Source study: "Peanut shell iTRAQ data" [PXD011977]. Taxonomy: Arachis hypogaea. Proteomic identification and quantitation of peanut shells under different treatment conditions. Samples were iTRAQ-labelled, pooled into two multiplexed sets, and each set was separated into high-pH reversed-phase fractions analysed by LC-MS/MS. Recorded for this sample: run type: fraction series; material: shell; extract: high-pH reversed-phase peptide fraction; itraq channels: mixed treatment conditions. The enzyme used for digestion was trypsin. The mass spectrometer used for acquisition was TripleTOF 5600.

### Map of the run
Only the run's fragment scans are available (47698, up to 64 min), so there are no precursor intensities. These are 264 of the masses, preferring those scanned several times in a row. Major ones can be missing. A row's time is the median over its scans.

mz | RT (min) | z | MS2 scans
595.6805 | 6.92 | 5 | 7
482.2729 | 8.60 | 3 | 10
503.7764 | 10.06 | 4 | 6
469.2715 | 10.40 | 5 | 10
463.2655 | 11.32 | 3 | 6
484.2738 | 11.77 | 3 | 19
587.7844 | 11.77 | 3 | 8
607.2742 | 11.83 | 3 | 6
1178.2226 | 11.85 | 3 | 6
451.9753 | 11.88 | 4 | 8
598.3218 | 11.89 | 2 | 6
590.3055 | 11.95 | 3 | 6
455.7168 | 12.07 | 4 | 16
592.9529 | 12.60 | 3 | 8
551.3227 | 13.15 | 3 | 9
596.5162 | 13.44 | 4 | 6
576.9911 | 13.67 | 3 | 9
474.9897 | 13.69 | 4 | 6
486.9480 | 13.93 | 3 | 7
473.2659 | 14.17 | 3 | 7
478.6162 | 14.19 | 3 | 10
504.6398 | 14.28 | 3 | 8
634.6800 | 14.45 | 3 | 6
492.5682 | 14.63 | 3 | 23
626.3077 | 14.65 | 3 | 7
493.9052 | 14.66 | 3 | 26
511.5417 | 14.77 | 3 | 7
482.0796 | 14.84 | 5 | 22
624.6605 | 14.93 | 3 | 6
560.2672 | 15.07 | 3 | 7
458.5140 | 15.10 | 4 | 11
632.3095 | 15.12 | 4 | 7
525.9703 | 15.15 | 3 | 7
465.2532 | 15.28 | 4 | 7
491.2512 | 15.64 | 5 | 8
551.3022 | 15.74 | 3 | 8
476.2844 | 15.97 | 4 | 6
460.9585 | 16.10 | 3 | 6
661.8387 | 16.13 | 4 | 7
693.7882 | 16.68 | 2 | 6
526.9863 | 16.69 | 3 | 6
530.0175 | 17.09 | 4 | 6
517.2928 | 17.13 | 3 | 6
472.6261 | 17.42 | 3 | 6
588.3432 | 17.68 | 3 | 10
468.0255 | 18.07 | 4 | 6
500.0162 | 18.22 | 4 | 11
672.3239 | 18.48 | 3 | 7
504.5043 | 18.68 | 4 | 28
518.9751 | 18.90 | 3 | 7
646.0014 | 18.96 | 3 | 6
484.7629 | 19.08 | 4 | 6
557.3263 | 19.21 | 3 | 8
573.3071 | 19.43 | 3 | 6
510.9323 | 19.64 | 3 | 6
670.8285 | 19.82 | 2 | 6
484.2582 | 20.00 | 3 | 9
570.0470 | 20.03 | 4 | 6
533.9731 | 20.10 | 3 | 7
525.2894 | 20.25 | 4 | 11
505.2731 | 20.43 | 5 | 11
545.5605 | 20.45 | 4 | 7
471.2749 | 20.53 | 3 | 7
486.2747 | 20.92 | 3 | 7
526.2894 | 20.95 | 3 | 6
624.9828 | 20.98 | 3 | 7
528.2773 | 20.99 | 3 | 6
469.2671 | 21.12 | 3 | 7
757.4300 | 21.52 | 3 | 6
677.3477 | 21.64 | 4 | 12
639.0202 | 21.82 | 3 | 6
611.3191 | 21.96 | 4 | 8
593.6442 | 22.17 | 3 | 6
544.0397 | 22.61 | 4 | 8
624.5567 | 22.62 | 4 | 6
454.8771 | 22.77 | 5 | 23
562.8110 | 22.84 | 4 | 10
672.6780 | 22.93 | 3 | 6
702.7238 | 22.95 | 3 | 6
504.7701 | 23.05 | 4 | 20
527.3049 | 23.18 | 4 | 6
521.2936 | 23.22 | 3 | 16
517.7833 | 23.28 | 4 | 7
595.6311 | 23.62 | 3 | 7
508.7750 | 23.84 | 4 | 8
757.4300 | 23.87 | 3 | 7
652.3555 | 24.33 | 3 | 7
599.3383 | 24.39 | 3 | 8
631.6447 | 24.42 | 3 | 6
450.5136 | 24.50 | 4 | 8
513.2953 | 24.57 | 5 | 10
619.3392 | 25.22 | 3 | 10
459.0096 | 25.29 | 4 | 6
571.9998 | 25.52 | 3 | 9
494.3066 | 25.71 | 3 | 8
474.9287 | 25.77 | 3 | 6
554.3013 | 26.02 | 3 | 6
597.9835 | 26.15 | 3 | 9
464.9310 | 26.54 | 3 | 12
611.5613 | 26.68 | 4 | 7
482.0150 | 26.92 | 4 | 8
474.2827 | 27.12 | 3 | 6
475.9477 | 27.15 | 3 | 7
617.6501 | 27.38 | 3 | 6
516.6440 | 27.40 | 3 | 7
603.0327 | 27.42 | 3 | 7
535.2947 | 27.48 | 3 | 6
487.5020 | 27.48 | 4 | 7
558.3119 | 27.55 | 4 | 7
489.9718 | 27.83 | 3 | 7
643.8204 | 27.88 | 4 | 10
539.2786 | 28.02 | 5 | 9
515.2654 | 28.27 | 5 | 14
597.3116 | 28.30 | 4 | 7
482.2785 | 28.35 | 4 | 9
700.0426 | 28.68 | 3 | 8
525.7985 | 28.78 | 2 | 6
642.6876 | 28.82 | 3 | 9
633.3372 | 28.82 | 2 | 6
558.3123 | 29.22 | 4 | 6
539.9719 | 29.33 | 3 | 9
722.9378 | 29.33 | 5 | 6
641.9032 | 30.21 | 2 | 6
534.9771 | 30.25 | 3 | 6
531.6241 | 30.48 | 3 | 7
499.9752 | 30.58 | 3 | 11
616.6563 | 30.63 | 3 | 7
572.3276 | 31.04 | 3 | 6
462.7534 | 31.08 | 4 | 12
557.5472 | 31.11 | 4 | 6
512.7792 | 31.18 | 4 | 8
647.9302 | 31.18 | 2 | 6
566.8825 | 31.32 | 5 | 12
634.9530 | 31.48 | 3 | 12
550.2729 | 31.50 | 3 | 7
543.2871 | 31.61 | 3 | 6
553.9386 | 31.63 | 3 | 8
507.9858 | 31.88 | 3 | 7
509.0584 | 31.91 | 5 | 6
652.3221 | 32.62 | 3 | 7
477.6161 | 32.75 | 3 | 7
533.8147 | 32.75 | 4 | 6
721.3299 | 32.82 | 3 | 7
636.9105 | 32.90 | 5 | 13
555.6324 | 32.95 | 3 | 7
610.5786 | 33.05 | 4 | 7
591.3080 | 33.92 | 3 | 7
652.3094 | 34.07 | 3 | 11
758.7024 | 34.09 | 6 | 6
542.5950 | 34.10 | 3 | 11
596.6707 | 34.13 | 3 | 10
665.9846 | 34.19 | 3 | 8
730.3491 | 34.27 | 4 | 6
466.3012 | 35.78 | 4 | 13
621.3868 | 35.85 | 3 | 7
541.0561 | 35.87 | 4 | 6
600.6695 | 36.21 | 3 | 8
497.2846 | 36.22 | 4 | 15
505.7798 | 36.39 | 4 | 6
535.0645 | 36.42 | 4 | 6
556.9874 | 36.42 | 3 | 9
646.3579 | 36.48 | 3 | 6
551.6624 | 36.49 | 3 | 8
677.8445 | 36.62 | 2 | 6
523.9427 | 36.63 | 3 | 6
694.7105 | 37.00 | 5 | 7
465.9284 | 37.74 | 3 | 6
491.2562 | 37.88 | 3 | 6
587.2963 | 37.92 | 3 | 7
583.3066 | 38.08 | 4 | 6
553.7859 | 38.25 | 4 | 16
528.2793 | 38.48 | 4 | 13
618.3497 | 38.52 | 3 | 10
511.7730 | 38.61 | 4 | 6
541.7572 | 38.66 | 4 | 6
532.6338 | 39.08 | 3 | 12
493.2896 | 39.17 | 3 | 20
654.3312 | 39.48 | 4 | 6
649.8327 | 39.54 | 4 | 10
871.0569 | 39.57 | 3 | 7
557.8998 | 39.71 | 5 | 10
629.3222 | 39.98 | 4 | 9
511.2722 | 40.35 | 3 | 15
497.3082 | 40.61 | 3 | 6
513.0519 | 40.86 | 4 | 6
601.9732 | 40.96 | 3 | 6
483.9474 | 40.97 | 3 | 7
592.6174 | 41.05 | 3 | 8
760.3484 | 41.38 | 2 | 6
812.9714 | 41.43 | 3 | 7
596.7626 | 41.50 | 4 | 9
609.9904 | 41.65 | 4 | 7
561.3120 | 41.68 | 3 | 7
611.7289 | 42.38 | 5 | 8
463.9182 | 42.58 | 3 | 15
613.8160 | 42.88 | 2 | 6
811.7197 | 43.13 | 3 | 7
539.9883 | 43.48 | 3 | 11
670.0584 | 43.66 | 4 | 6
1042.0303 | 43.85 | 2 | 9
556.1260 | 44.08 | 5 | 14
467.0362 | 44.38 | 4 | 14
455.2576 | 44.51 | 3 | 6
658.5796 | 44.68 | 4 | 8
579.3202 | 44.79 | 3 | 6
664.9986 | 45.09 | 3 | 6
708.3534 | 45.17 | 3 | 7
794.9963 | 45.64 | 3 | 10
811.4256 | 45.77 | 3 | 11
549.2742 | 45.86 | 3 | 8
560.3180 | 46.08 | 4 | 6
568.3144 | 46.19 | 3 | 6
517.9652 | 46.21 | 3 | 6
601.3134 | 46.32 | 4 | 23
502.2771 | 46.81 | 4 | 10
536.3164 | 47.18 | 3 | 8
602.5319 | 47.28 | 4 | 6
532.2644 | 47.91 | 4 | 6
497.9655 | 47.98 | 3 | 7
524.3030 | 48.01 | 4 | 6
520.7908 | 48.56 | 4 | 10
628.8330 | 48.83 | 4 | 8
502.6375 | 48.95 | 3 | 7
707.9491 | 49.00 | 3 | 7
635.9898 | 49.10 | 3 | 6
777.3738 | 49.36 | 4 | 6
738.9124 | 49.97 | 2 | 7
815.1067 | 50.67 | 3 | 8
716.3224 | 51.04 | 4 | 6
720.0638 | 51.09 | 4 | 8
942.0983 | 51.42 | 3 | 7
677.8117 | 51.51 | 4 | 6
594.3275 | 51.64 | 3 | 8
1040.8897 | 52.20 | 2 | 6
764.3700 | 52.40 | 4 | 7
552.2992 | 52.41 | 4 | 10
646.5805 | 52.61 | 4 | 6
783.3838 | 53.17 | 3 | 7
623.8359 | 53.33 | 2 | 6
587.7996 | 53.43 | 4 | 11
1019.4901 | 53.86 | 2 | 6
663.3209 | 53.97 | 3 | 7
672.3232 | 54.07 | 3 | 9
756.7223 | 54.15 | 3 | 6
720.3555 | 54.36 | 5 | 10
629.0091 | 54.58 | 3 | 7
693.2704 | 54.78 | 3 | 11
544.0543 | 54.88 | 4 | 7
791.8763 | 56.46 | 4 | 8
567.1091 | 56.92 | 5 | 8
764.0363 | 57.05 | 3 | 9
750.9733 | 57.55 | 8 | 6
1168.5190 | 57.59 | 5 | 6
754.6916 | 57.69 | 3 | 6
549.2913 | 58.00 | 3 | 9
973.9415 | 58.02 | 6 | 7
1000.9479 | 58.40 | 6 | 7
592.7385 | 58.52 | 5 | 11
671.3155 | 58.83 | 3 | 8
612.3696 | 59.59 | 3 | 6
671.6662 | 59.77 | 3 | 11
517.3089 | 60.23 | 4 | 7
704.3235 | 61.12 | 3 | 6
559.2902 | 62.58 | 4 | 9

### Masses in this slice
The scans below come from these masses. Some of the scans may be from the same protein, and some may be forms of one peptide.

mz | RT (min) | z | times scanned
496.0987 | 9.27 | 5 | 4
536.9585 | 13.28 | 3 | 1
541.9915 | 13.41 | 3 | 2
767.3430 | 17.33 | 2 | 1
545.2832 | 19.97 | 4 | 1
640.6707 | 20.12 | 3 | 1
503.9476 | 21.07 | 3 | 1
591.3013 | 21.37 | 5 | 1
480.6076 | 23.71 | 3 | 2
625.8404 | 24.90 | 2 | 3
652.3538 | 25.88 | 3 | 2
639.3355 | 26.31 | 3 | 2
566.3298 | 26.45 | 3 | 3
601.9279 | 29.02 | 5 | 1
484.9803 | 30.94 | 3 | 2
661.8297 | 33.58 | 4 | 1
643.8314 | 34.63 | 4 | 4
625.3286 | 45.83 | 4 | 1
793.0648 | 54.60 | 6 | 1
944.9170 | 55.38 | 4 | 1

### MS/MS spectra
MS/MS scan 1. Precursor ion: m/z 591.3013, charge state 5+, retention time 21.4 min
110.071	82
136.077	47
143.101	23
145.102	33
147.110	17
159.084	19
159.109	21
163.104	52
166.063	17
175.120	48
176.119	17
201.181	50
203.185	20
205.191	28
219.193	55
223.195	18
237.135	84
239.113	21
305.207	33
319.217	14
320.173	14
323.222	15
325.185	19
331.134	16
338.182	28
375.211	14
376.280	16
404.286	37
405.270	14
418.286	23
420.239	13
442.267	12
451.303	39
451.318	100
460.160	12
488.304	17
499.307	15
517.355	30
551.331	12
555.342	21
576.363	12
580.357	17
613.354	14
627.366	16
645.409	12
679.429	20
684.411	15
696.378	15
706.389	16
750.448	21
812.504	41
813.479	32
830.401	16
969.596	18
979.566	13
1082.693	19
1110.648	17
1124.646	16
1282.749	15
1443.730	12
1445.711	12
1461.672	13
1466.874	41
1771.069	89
Annotation: 451.318 = y1+ +K(itraq8), 679.429 = y3+ +DL, 237.135 = b2+ +VH, 338.182 = b3+ +T, 750.448 = b7+, 320.173 = b3-H2O+, 645.409 = b6-H2O+, 1443.730 = b13-H2O+, 110.071 = imm. H, 305.207 = cleaved tag
Best candidate: VHTVLISTQHDETVTNDQIAADLK(itraq8), 0.90

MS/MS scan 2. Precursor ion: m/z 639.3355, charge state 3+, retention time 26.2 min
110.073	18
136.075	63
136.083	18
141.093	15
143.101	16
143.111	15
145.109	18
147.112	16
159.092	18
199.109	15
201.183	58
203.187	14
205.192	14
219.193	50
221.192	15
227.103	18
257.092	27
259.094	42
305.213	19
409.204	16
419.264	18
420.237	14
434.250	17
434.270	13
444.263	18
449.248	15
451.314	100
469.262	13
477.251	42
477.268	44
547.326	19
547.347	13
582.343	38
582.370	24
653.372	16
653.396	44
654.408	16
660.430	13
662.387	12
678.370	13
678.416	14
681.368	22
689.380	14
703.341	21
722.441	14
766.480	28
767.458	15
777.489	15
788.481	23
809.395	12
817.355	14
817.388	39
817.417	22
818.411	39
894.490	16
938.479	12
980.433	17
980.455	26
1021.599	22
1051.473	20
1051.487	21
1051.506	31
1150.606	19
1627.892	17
Annotation: 451.314 = y1+ +K(itraq8), 582.370 = y2+ +M, 653.396 = y3+ +A, 766.480 = y4+ +L, 477.268 = b2+ +(itraq8)-GD, 703.341 = b4+ +PE, 817.388 = b5+ +N, 980.455 = b6+ +Y, 1051.506 = b7+ +A, 1150.606 = b8+ +V, 449.248 = a2+, 136.075 = imm. Y, 305.213 = cleaved tag, 654.408 = y3+ iso1
Best candidate: (itraq8)-GDPENYAVLAMK(itraq8), 0.99

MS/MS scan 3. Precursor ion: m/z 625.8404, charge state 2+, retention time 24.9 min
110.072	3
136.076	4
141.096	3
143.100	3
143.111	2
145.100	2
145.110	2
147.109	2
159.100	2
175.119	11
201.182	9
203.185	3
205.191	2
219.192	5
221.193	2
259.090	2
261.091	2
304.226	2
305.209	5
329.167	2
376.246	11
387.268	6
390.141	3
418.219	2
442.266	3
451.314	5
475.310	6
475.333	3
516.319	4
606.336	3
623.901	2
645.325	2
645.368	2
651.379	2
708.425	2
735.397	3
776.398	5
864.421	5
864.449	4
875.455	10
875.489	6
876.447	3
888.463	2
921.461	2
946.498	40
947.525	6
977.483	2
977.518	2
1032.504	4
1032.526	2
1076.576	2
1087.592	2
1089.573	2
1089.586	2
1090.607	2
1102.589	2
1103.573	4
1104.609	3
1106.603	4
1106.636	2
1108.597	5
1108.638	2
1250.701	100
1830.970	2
Annotation: 175.119 = y1+ +R, 387.268 = y3+ +LV, 516.319 = y4+ +E, 645.368 = y5+ +E, 776.398 = y6+ +M, 875.455 = y7+ +V, 376.246 = b1+ +(itraq8)-A, 475.310 = b2+ +V, 606.336 = b3+ +M, 735.397 = b4+ +E, 864.449 = b5+ +E, 977.518 = b6+ +L, 1076.576 = b7+ +V, 1250.701 = prec+, 305.209 = cleaved tag, 876.447 = y7+ iso1
Best candidate: (itraq8)-AVMEELVR, 0.99

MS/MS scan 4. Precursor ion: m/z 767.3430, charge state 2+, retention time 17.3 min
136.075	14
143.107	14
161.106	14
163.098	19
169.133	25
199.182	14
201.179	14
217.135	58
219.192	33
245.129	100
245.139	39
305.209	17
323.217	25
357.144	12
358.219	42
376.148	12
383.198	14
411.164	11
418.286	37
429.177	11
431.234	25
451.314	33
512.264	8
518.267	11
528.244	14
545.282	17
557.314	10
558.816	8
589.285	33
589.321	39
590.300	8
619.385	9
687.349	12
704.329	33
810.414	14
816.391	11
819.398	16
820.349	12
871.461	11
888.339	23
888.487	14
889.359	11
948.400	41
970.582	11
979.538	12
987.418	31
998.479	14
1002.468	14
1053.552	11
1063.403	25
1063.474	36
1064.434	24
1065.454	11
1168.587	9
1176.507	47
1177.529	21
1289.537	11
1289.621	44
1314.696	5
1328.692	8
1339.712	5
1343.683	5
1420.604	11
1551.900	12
Annotation: 431.234 = y4+, 589.321 = y6+ +GT, 704.329 = y7+ +D, 948.400 = y9+ +ED, 1063.403 = y10+ +D, 1176.507 = y11+ +I, 1289.621 = y12+ +L, 1420.604 = y13+ +M, 245.129 = b2+ +IM, 358.219 = b3+ +L, 1002.468 = b9+, 217.135 = a2+, 1177.529 = y11+ iso1
Best candidate: IMLIDEDDGTGAQR, 0.99

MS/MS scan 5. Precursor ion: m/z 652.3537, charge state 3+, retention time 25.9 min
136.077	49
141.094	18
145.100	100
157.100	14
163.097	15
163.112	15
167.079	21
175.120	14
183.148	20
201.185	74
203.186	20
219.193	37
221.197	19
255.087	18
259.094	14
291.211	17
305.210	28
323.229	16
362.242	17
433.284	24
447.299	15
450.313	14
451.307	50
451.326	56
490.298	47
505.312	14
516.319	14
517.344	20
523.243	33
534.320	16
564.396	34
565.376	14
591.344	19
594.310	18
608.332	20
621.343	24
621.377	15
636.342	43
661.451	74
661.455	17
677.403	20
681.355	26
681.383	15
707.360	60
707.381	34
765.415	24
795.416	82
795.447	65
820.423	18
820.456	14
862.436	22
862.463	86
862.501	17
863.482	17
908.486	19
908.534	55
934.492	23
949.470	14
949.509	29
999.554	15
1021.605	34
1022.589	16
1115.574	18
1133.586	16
Annotation: 175.120 = y1+ +R, 1021.605 = y7+, 534.320 = b3+ +(itraq8)-AAS, 591.344 = b4+ +G, 516.319 = b3-H2O+, 305.210 = cleaved tag
Best candidate: (itraq8)-AASGGGGGGGGGGSRK(itraq8)R picked at isotope +1, 0.75; else something unlisted, 0.25

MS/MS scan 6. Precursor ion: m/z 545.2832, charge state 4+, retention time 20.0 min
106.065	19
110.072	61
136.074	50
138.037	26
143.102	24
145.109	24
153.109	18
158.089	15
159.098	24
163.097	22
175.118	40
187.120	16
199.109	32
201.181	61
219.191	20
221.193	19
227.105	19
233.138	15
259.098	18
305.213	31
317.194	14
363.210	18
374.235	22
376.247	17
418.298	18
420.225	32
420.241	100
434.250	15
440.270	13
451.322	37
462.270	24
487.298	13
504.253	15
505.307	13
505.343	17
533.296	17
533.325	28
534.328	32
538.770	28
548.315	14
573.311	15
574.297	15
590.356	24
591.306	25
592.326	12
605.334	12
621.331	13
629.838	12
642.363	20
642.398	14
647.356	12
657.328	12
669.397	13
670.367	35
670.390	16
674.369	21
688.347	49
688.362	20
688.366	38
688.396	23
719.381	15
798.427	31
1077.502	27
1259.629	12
Annotation: 175.118 = y1+ +R, 363.210 = y3+ +TS, 462.270 = y4+ +V, 591.306 = y5+ +E, 688.362 = y6+ +P, 420.241 = b1+ +(itraq8)-D, 533.325 = b2+ +L, 670.390 = b3+ +H, 798.427 = b4+ +Q, 538.770 = b6++ +YD, 158.089 = y1-NH3+, 573.311 = y5-H2O+, 574.297 = y5-NH3+, 670.367 = y6-H2O+, 1259.629 = b8-NH3+, 629.838 = b8-H2O++, 505.343 = a2+, 642.398 = a3+, 110.072 = imm. H, 136.074 = imm. Y, 305.213 = cleaved tag
Best candidate: (itraq8)-DLHQYDVTITPEVTSR, 0.99

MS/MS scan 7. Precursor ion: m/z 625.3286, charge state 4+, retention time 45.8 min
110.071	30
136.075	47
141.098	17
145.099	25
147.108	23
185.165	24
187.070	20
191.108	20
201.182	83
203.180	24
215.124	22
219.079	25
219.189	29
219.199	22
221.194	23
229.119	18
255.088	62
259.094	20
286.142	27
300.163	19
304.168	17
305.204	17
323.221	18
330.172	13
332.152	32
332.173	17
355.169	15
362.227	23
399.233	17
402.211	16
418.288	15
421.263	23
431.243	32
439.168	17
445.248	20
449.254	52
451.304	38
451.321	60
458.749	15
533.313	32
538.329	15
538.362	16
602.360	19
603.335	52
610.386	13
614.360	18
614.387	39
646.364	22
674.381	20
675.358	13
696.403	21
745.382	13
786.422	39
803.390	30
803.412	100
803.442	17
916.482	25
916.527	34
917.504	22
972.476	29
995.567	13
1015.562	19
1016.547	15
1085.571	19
Annotation: 451.321 = y1+ +K(itraq8), 614.387 = y2+ +Y, 786.422 = y4+ +GD, 972.476 = y6+ +GE, 1085.571 = y7+ +I, 362.227 = b1+ +(itraq8)-G, 449.254 = b2+ +S, 603.335 = b4+ +PG, 674.381 = b5+ +A, 803.412 = b6+ +E, 916.482 = b7+ +L, 1015.562 = b8+ +V, 1016.547 = y17-H2O++, 431.243 = b2-H2O+, 421.263 = a2+, 136.075 = imm. Y, 305.204 = cleaved tag
Best candidate: (itraq8)-GSPGAELVEGLVIGEGDYK(itraq8), 0.99

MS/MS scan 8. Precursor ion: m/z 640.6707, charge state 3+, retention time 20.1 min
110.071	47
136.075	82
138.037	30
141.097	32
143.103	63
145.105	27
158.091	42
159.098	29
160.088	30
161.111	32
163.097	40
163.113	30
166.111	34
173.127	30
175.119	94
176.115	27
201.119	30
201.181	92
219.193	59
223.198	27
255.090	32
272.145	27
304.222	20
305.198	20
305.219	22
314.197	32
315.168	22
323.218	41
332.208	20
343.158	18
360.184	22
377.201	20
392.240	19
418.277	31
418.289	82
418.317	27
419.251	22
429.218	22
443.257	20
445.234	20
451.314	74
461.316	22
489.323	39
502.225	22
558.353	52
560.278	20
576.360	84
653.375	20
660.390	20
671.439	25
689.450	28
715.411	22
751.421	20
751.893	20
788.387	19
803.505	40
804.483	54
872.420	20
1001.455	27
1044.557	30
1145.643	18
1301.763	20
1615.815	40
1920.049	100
Annotation: 175.119 = y1+ +R, 166.111 = y2++ +R, 445.234 = y7++, 751.893 = y13++, 418.289 = b1+ +(itraq8)-L, 489.323 = b2+ +A, 576.360 = b3+ +S, 689.450 = b4+ +I, 803.505 = b5+ +N, 1145.643 = b8+ +VEN, 158.091 = y1-NH3+, 314.197 = y2-NH3+, 429.218 = y3-NH3+, 872.420 = y7-NH3+, 1001.455 = y8-NH3+, 558.353 = b3-H2O+, 671.439 = b4-H2O+, 1920.049 = prec+, 315.168 = SIN internal, 343.158 = NVE internal, 502.225 = ETN(deam)R internal
Best candidate: (itraq8)-LASINVENVETN(deam)RR, 0.90; else (itraq8)-LASINVEN(deam)VETNRR, 0.05
The site of the modification is ambiguous.

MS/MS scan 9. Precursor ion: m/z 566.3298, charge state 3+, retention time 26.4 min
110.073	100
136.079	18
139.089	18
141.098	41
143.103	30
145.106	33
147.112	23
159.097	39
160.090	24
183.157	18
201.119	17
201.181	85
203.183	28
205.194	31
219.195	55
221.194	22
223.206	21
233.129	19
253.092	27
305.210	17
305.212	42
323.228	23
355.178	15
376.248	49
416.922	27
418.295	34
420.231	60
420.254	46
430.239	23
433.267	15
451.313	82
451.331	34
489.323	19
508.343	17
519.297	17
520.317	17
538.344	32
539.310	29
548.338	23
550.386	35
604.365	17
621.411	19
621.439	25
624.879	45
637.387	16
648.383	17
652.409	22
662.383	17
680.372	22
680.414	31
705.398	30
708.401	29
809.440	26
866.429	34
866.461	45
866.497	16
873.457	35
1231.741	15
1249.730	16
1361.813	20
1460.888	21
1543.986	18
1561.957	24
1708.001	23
Annotation: 451.313 = y1+ +K(itraq8), 550.386 = y2+ +V, 621.411 = y3+ +A, 420.231 = b1+ +(itraq8)-D, 680.372 = b3+ +FI, 809.440 = b4+ +E, 866.461 = b5+ +G, 662.383 = b3-H2O+, 539.310 = a2+, 652.409 = a3+, 305.210 = cleaved tag
Best candidate: (itraq8)-DFIEGPIAVK(itraq8), 0.99

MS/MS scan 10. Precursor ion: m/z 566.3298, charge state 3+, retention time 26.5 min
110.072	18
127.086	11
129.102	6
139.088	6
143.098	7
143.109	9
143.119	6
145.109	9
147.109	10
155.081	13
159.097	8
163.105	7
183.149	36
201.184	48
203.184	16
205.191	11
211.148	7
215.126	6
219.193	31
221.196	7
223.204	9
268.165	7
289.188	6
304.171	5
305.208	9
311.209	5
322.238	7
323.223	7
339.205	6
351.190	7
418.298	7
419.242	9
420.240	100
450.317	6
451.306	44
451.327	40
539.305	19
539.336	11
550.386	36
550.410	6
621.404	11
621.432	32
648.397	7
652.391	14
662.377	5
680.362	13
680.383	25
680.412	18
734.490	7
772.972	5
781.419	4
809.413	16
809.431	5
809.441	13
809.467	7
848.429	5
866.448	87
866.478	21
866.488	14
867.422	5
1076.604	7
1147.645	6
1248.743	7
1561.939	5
Same precursor as scan 9 and at about the same time. Shared peaks include that scan's b1+, b3+, b4+, b5+ and y2+.
Annotation: 451.327 = y1+ +K(itraq8), 550.386 = y2+ +V, 621.432 = y3+ +A, 311.209 = y3++, 734.490 = y4+ +I, 420.240 = b1+ +(itraq8)-D, 680.383 = b3+ +FI, 809.431 = b4+ +E, 866.448 = b5+ +G, 1076.604 = b7+ +PI, 1147.645 = b8+ +A, 662.377 = b3-H2O+, 848.429 = b5-H2O+, 539.305 = a2+, 652.391 = a3+, 127.086 = GP-CO internal, 155.081 = GP internal, 183.149 = PI-CO internal, 211.148 = PI internal, 268.165 = GPI internal, 339.205 = GPIA internal, 305.208 = cleaved tag
Best candidate: (itraq8)-DFIEGPIAVK(itraq8), 0.99

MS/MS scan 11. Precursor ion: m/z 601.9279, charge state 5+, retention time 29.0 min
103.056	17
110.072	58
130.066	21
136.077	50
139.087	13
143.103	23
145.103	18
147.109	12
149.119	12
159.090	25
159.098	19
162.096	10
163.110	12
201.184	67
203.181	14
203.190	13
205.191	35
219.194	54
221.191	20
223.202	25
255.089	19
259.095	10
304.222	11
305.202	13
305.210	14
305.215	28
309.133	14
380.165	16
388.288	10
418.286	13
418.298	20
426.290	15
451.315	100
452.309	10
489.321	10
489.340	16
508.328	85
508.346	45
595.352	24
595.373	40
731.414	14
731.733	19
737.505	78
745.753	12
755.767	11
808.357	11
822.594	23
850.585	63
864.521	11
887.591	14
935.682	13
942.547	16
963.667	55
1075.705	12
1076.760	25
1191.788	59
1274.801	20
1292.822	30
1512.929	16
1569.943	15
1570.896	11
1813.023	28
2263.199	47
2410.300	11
Annotation: 451.315 = y1+ +K(itraq8), 508.346 = y2+ +G, 595.373 = y3+ +S, 737.505 = b1+ +(itraq8)-K(itraq8), 850.585 = b2+ +I, 963.667 = b3+ +I, 1076.760 = b4+ +I, 1191.788 = b5+ +D, 1292.822 = b6+ +T, 1512.929 = b8+ +YG, 1569.943 = b9+ +G, 1813.023 = b11+ +WG, 942.547 = b12++ +A, 731.414 = b16+++, 2263.199 = b17+ +A, 2410.300 = b18+ +F, 1274.801 = b6-H2O+, 822.594 = a2+, 935.682 = a3+, 309.133 = HGGG internal, 110.072 = imm. H, 136.077 = imm. Y, 159.090 = imm. W, 305.210 = cleaved tag
Best candidate: (itraq8)-K(itraq8)IIIDTYGGWGAHGGGAFSGK(itraq8) picked at isotope +1, 0.99

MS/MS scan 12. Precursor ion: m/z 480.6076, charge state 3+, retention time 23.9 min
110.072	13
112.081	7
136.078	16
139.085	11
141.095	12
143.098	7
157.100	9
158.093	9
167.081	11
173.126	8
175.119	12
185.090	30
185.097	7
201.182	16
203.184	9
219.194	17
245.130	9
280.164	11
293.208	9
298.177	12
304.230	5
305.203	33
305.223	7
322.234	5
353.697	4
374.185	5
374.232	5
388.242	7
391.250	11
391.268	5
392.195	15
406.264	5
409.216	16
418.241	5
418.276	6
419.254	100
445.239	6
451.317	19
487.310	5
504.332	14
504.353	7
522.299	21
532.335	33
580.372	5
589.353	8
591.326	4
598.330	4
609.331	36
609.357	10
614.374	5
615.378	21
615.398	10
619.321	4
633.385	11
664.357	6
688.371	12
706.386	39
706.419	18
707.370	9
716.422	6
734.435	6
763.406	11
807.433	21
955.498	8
Annotation: 175.119 = y1+ +R, 409.216 = y3+ +FS, 522.299 = y4+ +I, 609.331 = y5+ +S, 706.386 = y6+ +P, 353.697 = y6++, 807.433 = y7+ +T, 419.254 = b1+ +(itraq8)-N, 532.335 = b2+ +L, 633.385 = b3+ +T, 734.435 = b4+ +T, 158.093 = y1-NH3+, 392.195 = y3-NH3+, 591.326 = y5-H2O+, 688.371 = y6-H2O+, 615.378 = b3-H2O+, 716.422 = b4-H2O+, 504.353 = a2+, 157.100 = PS-CO internal, 167.081 = PS-H2O internal, 185.090 = PS internal, 280.164 = PSI-H2O internal, 298.177 = PSI internal, 445.239 = PSIF internal
Best candidate: (itraq8)-NLTTPSIFSR, 0.99

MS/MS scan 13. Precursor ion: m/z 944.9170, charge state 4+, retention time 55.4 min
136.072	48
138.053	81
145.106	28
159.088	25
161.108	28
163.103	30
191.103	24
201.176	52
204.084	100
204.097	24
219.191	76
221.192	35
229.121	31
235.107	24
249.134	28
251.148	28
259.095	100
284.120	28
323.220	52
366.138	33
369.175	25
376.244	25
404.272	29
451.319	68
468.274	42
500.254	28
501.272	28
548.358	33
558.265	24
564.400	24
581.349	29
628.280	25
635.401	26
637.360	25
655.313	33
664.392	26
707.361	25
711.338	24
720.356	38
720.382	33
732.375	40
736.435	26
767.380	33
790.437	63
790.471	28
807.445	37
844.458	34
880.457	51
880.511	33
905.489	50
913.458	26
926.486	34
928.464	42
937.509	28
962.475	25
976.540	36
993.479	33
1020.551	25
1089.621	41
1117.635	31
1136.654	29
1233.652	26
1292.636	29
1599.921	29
Annotation: -
Best candidate: no peptide assigned

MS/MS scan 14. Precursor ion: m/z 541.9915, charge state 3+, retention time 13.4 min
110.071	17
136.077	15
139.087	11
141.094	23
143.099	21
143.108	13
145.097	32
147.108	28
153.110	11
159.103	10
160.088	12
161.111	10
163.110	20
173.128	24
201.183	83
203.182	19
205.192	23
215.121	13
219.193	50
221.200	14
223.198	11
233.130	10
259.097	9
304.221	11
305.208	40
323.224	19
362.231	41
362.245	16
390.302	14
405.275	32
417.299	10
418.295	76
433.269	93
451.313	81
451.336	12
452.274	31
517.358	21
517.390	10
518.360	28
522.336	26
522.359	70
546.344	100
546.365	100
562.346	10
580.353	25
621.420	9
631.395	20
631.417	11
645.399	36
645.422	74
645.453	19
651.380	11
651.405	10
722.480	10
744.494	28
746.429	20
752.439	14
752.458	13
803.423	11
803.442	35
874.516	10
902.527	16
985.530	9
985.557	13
Annotation: 451.313 = y1+ +K(itraq8), 580.353 = y2+ +E, 651.405 = y3+ +A, 752.439 = y4+ +T, 362.231 = b1+ +(itraq8)-G, 433.269 = b2+ +A, 546.365 = b3+ +L, 645.422 = b4+ +V, 744.494 = b5+ +V, 562.346 = y2-H2O+, 405.275 = a2+, 518.360 = a3+, 305.208 = cleaved tag
Best candidate: (itraq8)-GALVVQTAEK(itraq8), 0.99

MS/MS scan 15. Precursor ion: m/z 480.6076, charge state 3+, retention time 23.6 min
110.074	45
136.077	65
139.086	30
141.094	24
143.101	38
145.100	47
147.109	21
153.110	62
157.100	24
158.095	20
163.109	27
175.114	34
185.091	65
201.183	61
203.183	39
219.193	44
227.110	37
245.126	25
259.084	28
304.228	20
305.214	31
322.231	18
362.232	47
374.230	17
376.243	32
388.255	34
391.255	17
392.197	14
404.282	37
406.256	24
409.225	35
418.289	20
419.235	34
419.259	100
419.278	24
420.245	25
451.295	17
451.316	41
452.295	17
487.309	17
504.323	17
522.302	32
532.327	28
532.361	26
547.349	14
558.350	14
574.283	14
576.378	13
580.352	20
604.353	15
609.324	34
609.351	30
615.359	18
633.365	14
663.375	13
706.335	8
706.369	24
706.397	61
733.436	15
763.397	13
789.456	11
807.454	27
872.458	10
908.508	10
The same precursor as scan 12 and at about the same time. Recurring here: that scan's b1+, b2+, y1+, y3+, y4+, y5+ and y6+.
Annotation: 175.114 = y1+ +R, 409.225 = y3+ +FS, 522.302 = y4+ +I, 609.324 = y5+ +S, 706.397 = y6+ +P, 807.454 = y7+ +T, 908.508 = y8+ +T, 419.259 = b1+ +(itraq8)-N, 532.327 = b2+ +L, 633.365 = b3+ +T, 158.095 = y1-NH3+, 245.126 = y2-NH3+, 392.197 = y3-NH3+, 789.456 = y7-H2O+, 615.359 = b3-H2O+, 391.255 = a1+, 305.214 = cleaved tag
Best candidate: (itraq8)-NLTTPSIFSR, 0.99

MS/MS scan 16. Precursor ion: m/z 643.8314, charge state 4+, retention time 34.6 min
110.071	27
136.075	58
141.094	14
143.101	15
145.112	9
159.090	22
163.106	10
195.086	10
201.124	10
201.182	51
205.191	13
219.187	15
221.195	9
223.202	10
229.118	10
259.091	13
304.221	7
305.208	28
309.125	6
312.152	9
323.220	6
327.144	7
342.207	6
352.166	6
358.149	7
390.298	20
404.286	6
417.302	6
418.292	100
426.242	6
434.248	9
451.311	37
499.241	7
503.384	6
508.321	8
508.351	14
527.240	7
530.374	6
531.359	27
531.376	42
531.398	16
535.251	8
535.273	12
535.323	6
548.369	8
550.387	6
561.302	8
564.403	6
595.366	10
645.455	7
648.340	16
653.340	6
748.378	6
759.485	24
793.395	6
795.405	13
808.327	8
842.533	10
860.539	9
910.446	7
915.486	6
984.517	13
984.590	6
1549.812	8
Annotation: 451.311 = y1+ +K(itraq8), 508.351 = y2+ +G, 595.366 = y3+ +S, 984.517 = y8+, 561.302 = y9++ +H, 1549.812 = y14+, 418.292 = b1+ +(itraq8)-I, 531.376 = b2+ +I, 759.485 = b4+ +ID, 860.539 = b5+ +T, 842.533 = b5-H2O+, 390.298 = a1+, 503.384 = a2+, 195.086 = HG internal, 201.124 = ID-CO internal, 229.118 = ID internal, 309.125 = HGGG internal, 358.149 = GGWG internal, 110.071 = imm. H, 136.075 = imm. Y, 159.090 = imm. W, 305.208 = cleaved tag
Best candidate: (itraq8)-IIIDTYGGWGAHGGGAFSGK(itraq8), 0.99

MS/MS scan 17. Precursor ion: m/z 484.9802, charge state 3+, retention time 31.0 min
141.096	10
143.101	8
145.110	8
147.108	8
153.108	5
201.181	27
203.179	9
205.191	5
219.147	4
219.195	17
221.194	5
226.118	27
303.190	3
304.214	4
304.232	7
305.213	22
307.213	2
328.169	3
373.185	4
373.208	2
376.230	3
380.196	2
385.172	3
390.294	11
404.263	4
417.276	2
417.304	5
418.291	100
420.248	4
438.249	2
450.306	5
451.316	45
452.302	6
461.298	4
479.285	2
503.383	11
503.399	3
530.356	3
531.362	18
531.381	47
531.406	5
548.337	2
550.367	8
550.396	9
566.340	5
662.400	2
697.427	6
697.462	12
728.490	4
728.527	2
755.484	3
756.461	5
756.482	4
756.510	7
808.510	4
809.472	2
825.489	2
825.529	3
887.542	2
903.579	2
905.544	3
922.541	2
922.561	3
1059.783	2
Annotation: 451.316 = y1+ +K(itraq8), 550.396 = y2+ +V, 697.462 = y3+ +F, 825.529 = y4+ +Q, 922.561 = y5+ +P, 418.291 = b1+ +(itraq8)-L, 531.381 = b2+ +L, 756.482 = b4+ +PQ, 903.579 = b5+ +F, 808.510 = y4-NH3+, 905.544 = y5-NH3+, 390.294 = a1+, 503.383 = a2+, 728.490 = a4+, 226.118 = PQ internal, 373.185 = PQF internal, 305.213 = cleaved tag
Best candidate: (itraq8)-LLPQFVK(itraq8), 0.99

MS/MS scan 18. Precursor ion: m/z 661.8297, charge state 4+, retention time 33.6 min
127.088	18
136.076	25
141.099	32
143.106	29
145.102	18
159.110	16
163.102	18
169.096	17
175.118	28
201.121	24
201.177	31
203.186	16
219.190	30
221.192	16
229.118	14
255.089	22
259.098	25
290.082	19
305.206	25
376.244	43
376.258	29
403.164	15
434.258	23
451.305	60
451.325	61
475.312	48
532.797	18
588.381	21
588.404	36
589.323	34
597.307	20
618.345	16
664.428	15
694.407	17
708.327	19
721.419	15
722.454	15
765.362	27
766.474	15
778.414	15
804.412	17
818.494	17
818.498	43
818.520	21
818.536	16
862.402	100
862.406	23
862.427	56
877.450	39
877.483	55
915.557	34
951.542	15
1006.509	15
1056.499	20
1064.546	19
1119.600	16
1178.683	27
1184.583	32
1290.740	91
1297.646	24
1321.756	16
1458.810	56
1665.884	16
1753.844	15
Annotation: 175.118 = y1+ +R, 778.414 = y7+, 1006.509 = y9+ +DL, 376.244 = b1+ +(itraq8)-A, 618.345 = b3+ +LE, 804.412 = b5+ +EG, 1056.499 = b7+ +HD, 1184.583 = b8+ +Q, 1297.646 = b9+ +L, 1753.844 = b13+, 877.450 = b13++, 1119.600 = b18-H2O++, 305.206 = cleaved tag
Best candidate: (itraq8)-ALEEGHDQLLEVDLSTNSITR, 0.90

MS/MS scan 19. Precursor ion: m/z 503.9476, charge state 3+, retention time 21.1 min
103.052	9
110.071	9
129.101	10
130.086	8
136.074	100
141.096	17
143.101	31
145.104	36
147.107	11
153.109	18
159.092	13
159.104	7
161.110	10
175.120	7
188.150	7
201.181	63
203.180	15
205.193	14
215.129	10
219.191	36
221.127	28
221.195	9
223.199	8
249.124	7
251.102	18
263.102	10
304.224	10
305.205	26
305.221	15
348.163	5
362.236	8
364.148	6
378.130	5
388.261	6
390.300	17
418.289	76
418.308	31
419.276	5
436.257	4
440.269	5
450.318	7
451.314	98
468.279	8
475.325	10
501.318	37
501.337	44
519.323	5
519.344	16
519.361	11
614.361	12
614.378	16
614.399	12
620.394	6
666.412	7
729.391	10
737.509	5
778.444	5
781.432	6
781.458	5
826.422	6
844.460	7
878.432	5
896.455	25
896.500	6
Annotation: 451.314 = y1+ +K(itraq8), 614.378 = y2+ +Y, 729.391 = y3+ +D, 844.460 = y4+ +N(deam), 418.289 = b1+ +(itraq8)-L, 519.344 = b2+ +T, 666.412 = b3+ +F, 781.432 = b4+ +N(deam), 896.455 = b5+ +D, 826.422 = y4-H2O+, 501.337 = b2-H2O+, 878.432 = b5-H2O+, 390.300 = a1+, 364.148 = TFN(deam) internal, 378.130 = FN(deam)D internal, 136.074 = imm. Y, 305.205 = cleaved tag
Best candidate: (itraq8)-LTFN(deam)DYK(itraq8), 0.80; else (itraq8)-LTFNDYK(itraq8) picked at isotope +1, 0.20
A deamidated peptide is hard to tell from a heavier isotope of the unmodified one.

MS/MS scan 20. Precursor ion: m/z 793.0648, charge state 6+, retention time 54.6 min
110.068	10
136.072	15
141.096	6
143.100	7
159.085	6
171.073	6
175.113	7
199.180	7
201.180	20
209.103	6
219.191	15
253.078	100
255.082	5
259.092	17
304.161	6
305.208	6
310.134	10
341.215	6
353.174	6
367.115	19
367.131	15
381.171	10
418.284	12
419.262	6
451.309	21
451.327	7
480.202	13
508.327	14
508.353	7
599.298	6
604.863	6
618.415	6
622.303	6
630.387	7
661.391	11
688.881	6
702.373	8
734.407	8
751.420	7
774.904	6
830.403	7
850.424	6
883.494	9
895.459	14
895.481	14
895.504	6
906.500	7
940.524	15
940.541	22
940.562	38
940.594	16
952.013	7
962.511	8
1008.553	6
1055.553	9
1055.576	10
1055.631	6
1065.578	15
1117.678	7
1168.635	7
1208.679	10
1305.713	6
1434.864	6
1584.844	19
Annotation: -
Best candidate: not identified

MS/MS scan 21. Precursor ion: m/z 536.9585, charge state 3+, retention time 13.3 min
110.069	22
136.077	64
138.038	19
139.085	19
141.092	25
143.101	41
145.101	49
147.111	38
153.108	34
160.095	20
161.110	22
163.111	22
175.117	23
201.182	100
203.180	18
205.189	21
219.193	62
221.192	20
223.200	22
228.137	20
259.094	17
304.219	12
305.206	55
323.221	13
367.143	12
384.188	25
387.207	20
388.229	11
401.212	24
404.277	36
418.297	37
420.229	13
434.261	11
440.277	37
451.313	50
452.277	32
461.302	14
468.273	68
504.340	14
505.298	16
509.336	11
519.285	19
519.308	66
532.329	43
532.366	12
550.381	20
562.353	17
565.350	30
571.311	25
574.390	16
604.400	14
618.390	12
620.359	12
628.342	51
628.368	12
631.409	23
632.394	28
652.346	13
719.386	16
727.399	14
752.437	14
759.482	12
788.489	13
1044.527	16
Annotation: 175.117 = y1+ +R, 401.212 = y3+ +PE, 571.311 = y5+ +AV, 628.342 = y6+ +G, 727.399 = y7+ +V, 1044.527 = y10+ +PGY, 468.273 = b1+ +(itraq8)-Y, 719.386 = b4+ +PPG, 384.188 = y3-NH3+, 440.277 = a1+, 228.137 = VGA internal, 136.077 = imm. Y, 305.206 = cleaved tag
Best candidate: (itraq8)-YPPGYVGAVPER, 0.99

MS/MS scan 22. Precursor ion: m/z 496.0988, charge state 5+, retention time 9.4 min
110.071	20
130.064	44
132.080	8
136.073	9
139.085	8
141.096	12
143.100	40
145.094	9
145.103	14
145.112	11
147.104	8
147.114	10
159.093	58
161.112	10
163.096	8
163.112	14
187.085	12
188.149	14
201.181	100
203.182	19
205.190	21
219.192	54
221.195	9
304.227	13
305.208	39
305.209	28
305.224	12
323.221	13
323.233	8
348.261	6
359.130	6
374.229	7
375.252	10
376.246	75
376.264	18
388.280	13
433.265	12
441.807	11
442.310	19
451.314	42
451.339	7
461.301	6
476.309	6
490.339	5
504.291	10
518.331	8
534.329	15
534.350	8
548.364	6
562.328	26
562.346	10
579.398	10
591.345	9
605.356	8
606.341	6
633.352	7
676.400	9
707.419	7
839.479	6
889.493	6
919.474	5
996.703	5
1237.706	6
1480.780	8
Annotation: 451.314 = y1+ +K(itraq8), 442.310 = y2++ +K(itraq8), 996.703 = y3+ +I, 376.246 = b1+ +(itraq8)-A, 562.328 = b2+ +W, 633.352 = b3+ +A, 1237.706 = b6+ +GK(itraq8)D, 1480.780 = b8+ +EN, 490.339 = y3-NH3++, 348.261 = a1+, 534.329 = a2+, 605.356 = a3+, 159.093 = imm. W, 305.209 = cleaved tag
Best candidate: (itraq8)-AWAGK(itraq8)DENIK(itraq8)K(itraq8), 0.90

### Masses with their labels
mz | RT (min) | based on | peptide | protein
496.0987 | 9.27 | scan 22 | (itraq8)-AWAGK(itraq8)DENIK(itraq8)K(itraq8) | Fructose-bisphosphate aldolase (A0A444YP93)
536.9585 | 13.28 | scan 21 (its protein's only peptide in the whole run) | (itraq8)-YPPGYVGAVPER | Threonine dehydratase (A0A445E735) (rests on one peptide)
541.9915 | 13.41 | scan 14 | (itraq8)-GALVVQTAEK(itraq8) | MI domain-containing protein (A0A445ATC1)
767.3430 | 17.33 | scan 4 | IMLIDEDDGTGAQR | Protein argonaute (A0A445D151)
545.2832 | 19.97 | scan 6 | (itraq8)-DLHQYDVTITPEVTSR | Protein argonaute (A0A445D151)
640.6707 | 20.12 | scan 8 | (itraq8)-LASINVENVETN(deam)RR (site uncertain) | Fructose-bisphosphate aldolase (A0A444YP93)
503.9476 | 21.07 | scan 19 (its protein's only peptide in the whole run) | (itraq8)-LTFN(deam)DYK(itraq8) (uncertain) | MD-2-related lipid-recognition domain-containing protein (A0A445C4M4) (rests on one peptide)
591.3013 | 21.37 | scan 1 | VHTVLISTQHDETVTNDQIAADLK(itraq8) | S-adenosylmethionine synthase (A0A444YIX8)
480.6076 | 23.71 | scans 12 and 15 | (itraq8)-NLTTPSIFSR | WPP domain-containing protein (A0A445EE22)
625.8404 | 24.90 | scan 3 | (itraq8)-AVMEELVR | Protein argonaute (A0A445D151)
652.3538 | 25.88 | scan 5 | (itraq8)-AASGGGGGGGGGGSRK(itraq8)R picked at isotope +1 (uncertain) | -
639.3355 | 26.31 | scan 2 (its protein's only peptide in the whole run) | (itraq8)-GDPENYAVLAMK(itraq8) | Acidic endochitinase (A0A445EI68) (rests on one peptide)
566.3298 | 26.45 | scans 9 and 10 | (itraq8)-DFIEGPIAVK(itraq8) | Isochorismatase-like domain-containing protein (A0A444XCK0)
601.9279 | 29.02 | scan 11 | (itraq8)-K(itraq8)IIIDTYGGWGAHGGGAFSGK(itraq8) picked at isotope +1 | S-adenosylmethionine synthase (A0A444YIX8)
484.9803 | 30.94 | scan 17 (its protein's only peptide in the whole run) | (itraq8)-LLPQFVK(itraq8) | Bet v I/Major latex protein domain-containing protein (A0A445ELV4) (rests on one peptide)
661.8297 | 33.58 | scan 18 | (itraq8)-ALEEGHDQLLEVDLSTNSITR | WPP domain-containing protein (A0A445EE22)
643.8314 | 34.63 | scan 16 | (itraq8)-IIIDTYGGWGAHGGGAFSGK(itraq8) | S-adenosylmethionine synthase (A0A444YIX8)
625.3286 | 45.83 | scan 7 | (itraq8)-GSPGAELVEGLVIGEGDYK(itraq8) | a variant or close relative of Isochorismatase-like domain-containing protein (A0A444XCK0)
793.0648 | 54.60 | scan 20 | unlabelled | -
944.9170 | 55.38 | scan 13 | unlabelled | -

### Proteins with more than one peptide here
- Scans 1, 11 and 16: 3 peptides of S-adenosylmethionine synthase (Ahy_B06g080772, A0A444YIX8). These scans cover residues 190-213 and 255-275 of its 394 residues.
- Scans 3, 4 and 6: 3 peptides of Protein argonaute (Ahy_A05g022602, A0A445D151). These scans cover residues 217-232, 237-244 and 279-292 of its 1057 residues.
- Scans 7, 9 and 10: 2 peptides of Isochorismatase-like domain-containing protein (Ahy_B09g094918, A0A444XCK0) or of its close relatives.
- Scans 8 and 22: 2 peptides of Fructose-bisphosphate aldolase (Ahy_B06g083092, A0A444YP93). These scans cover residues 40-53 and 307-317 of its 358 residues.
- Scans 12, 15 and 18: 2 peptides of WPP domain-containing protein (Ahy_A02g008116, A0A445EE22). These scans cover residues 35-44 and 433-453 of its 533 residues.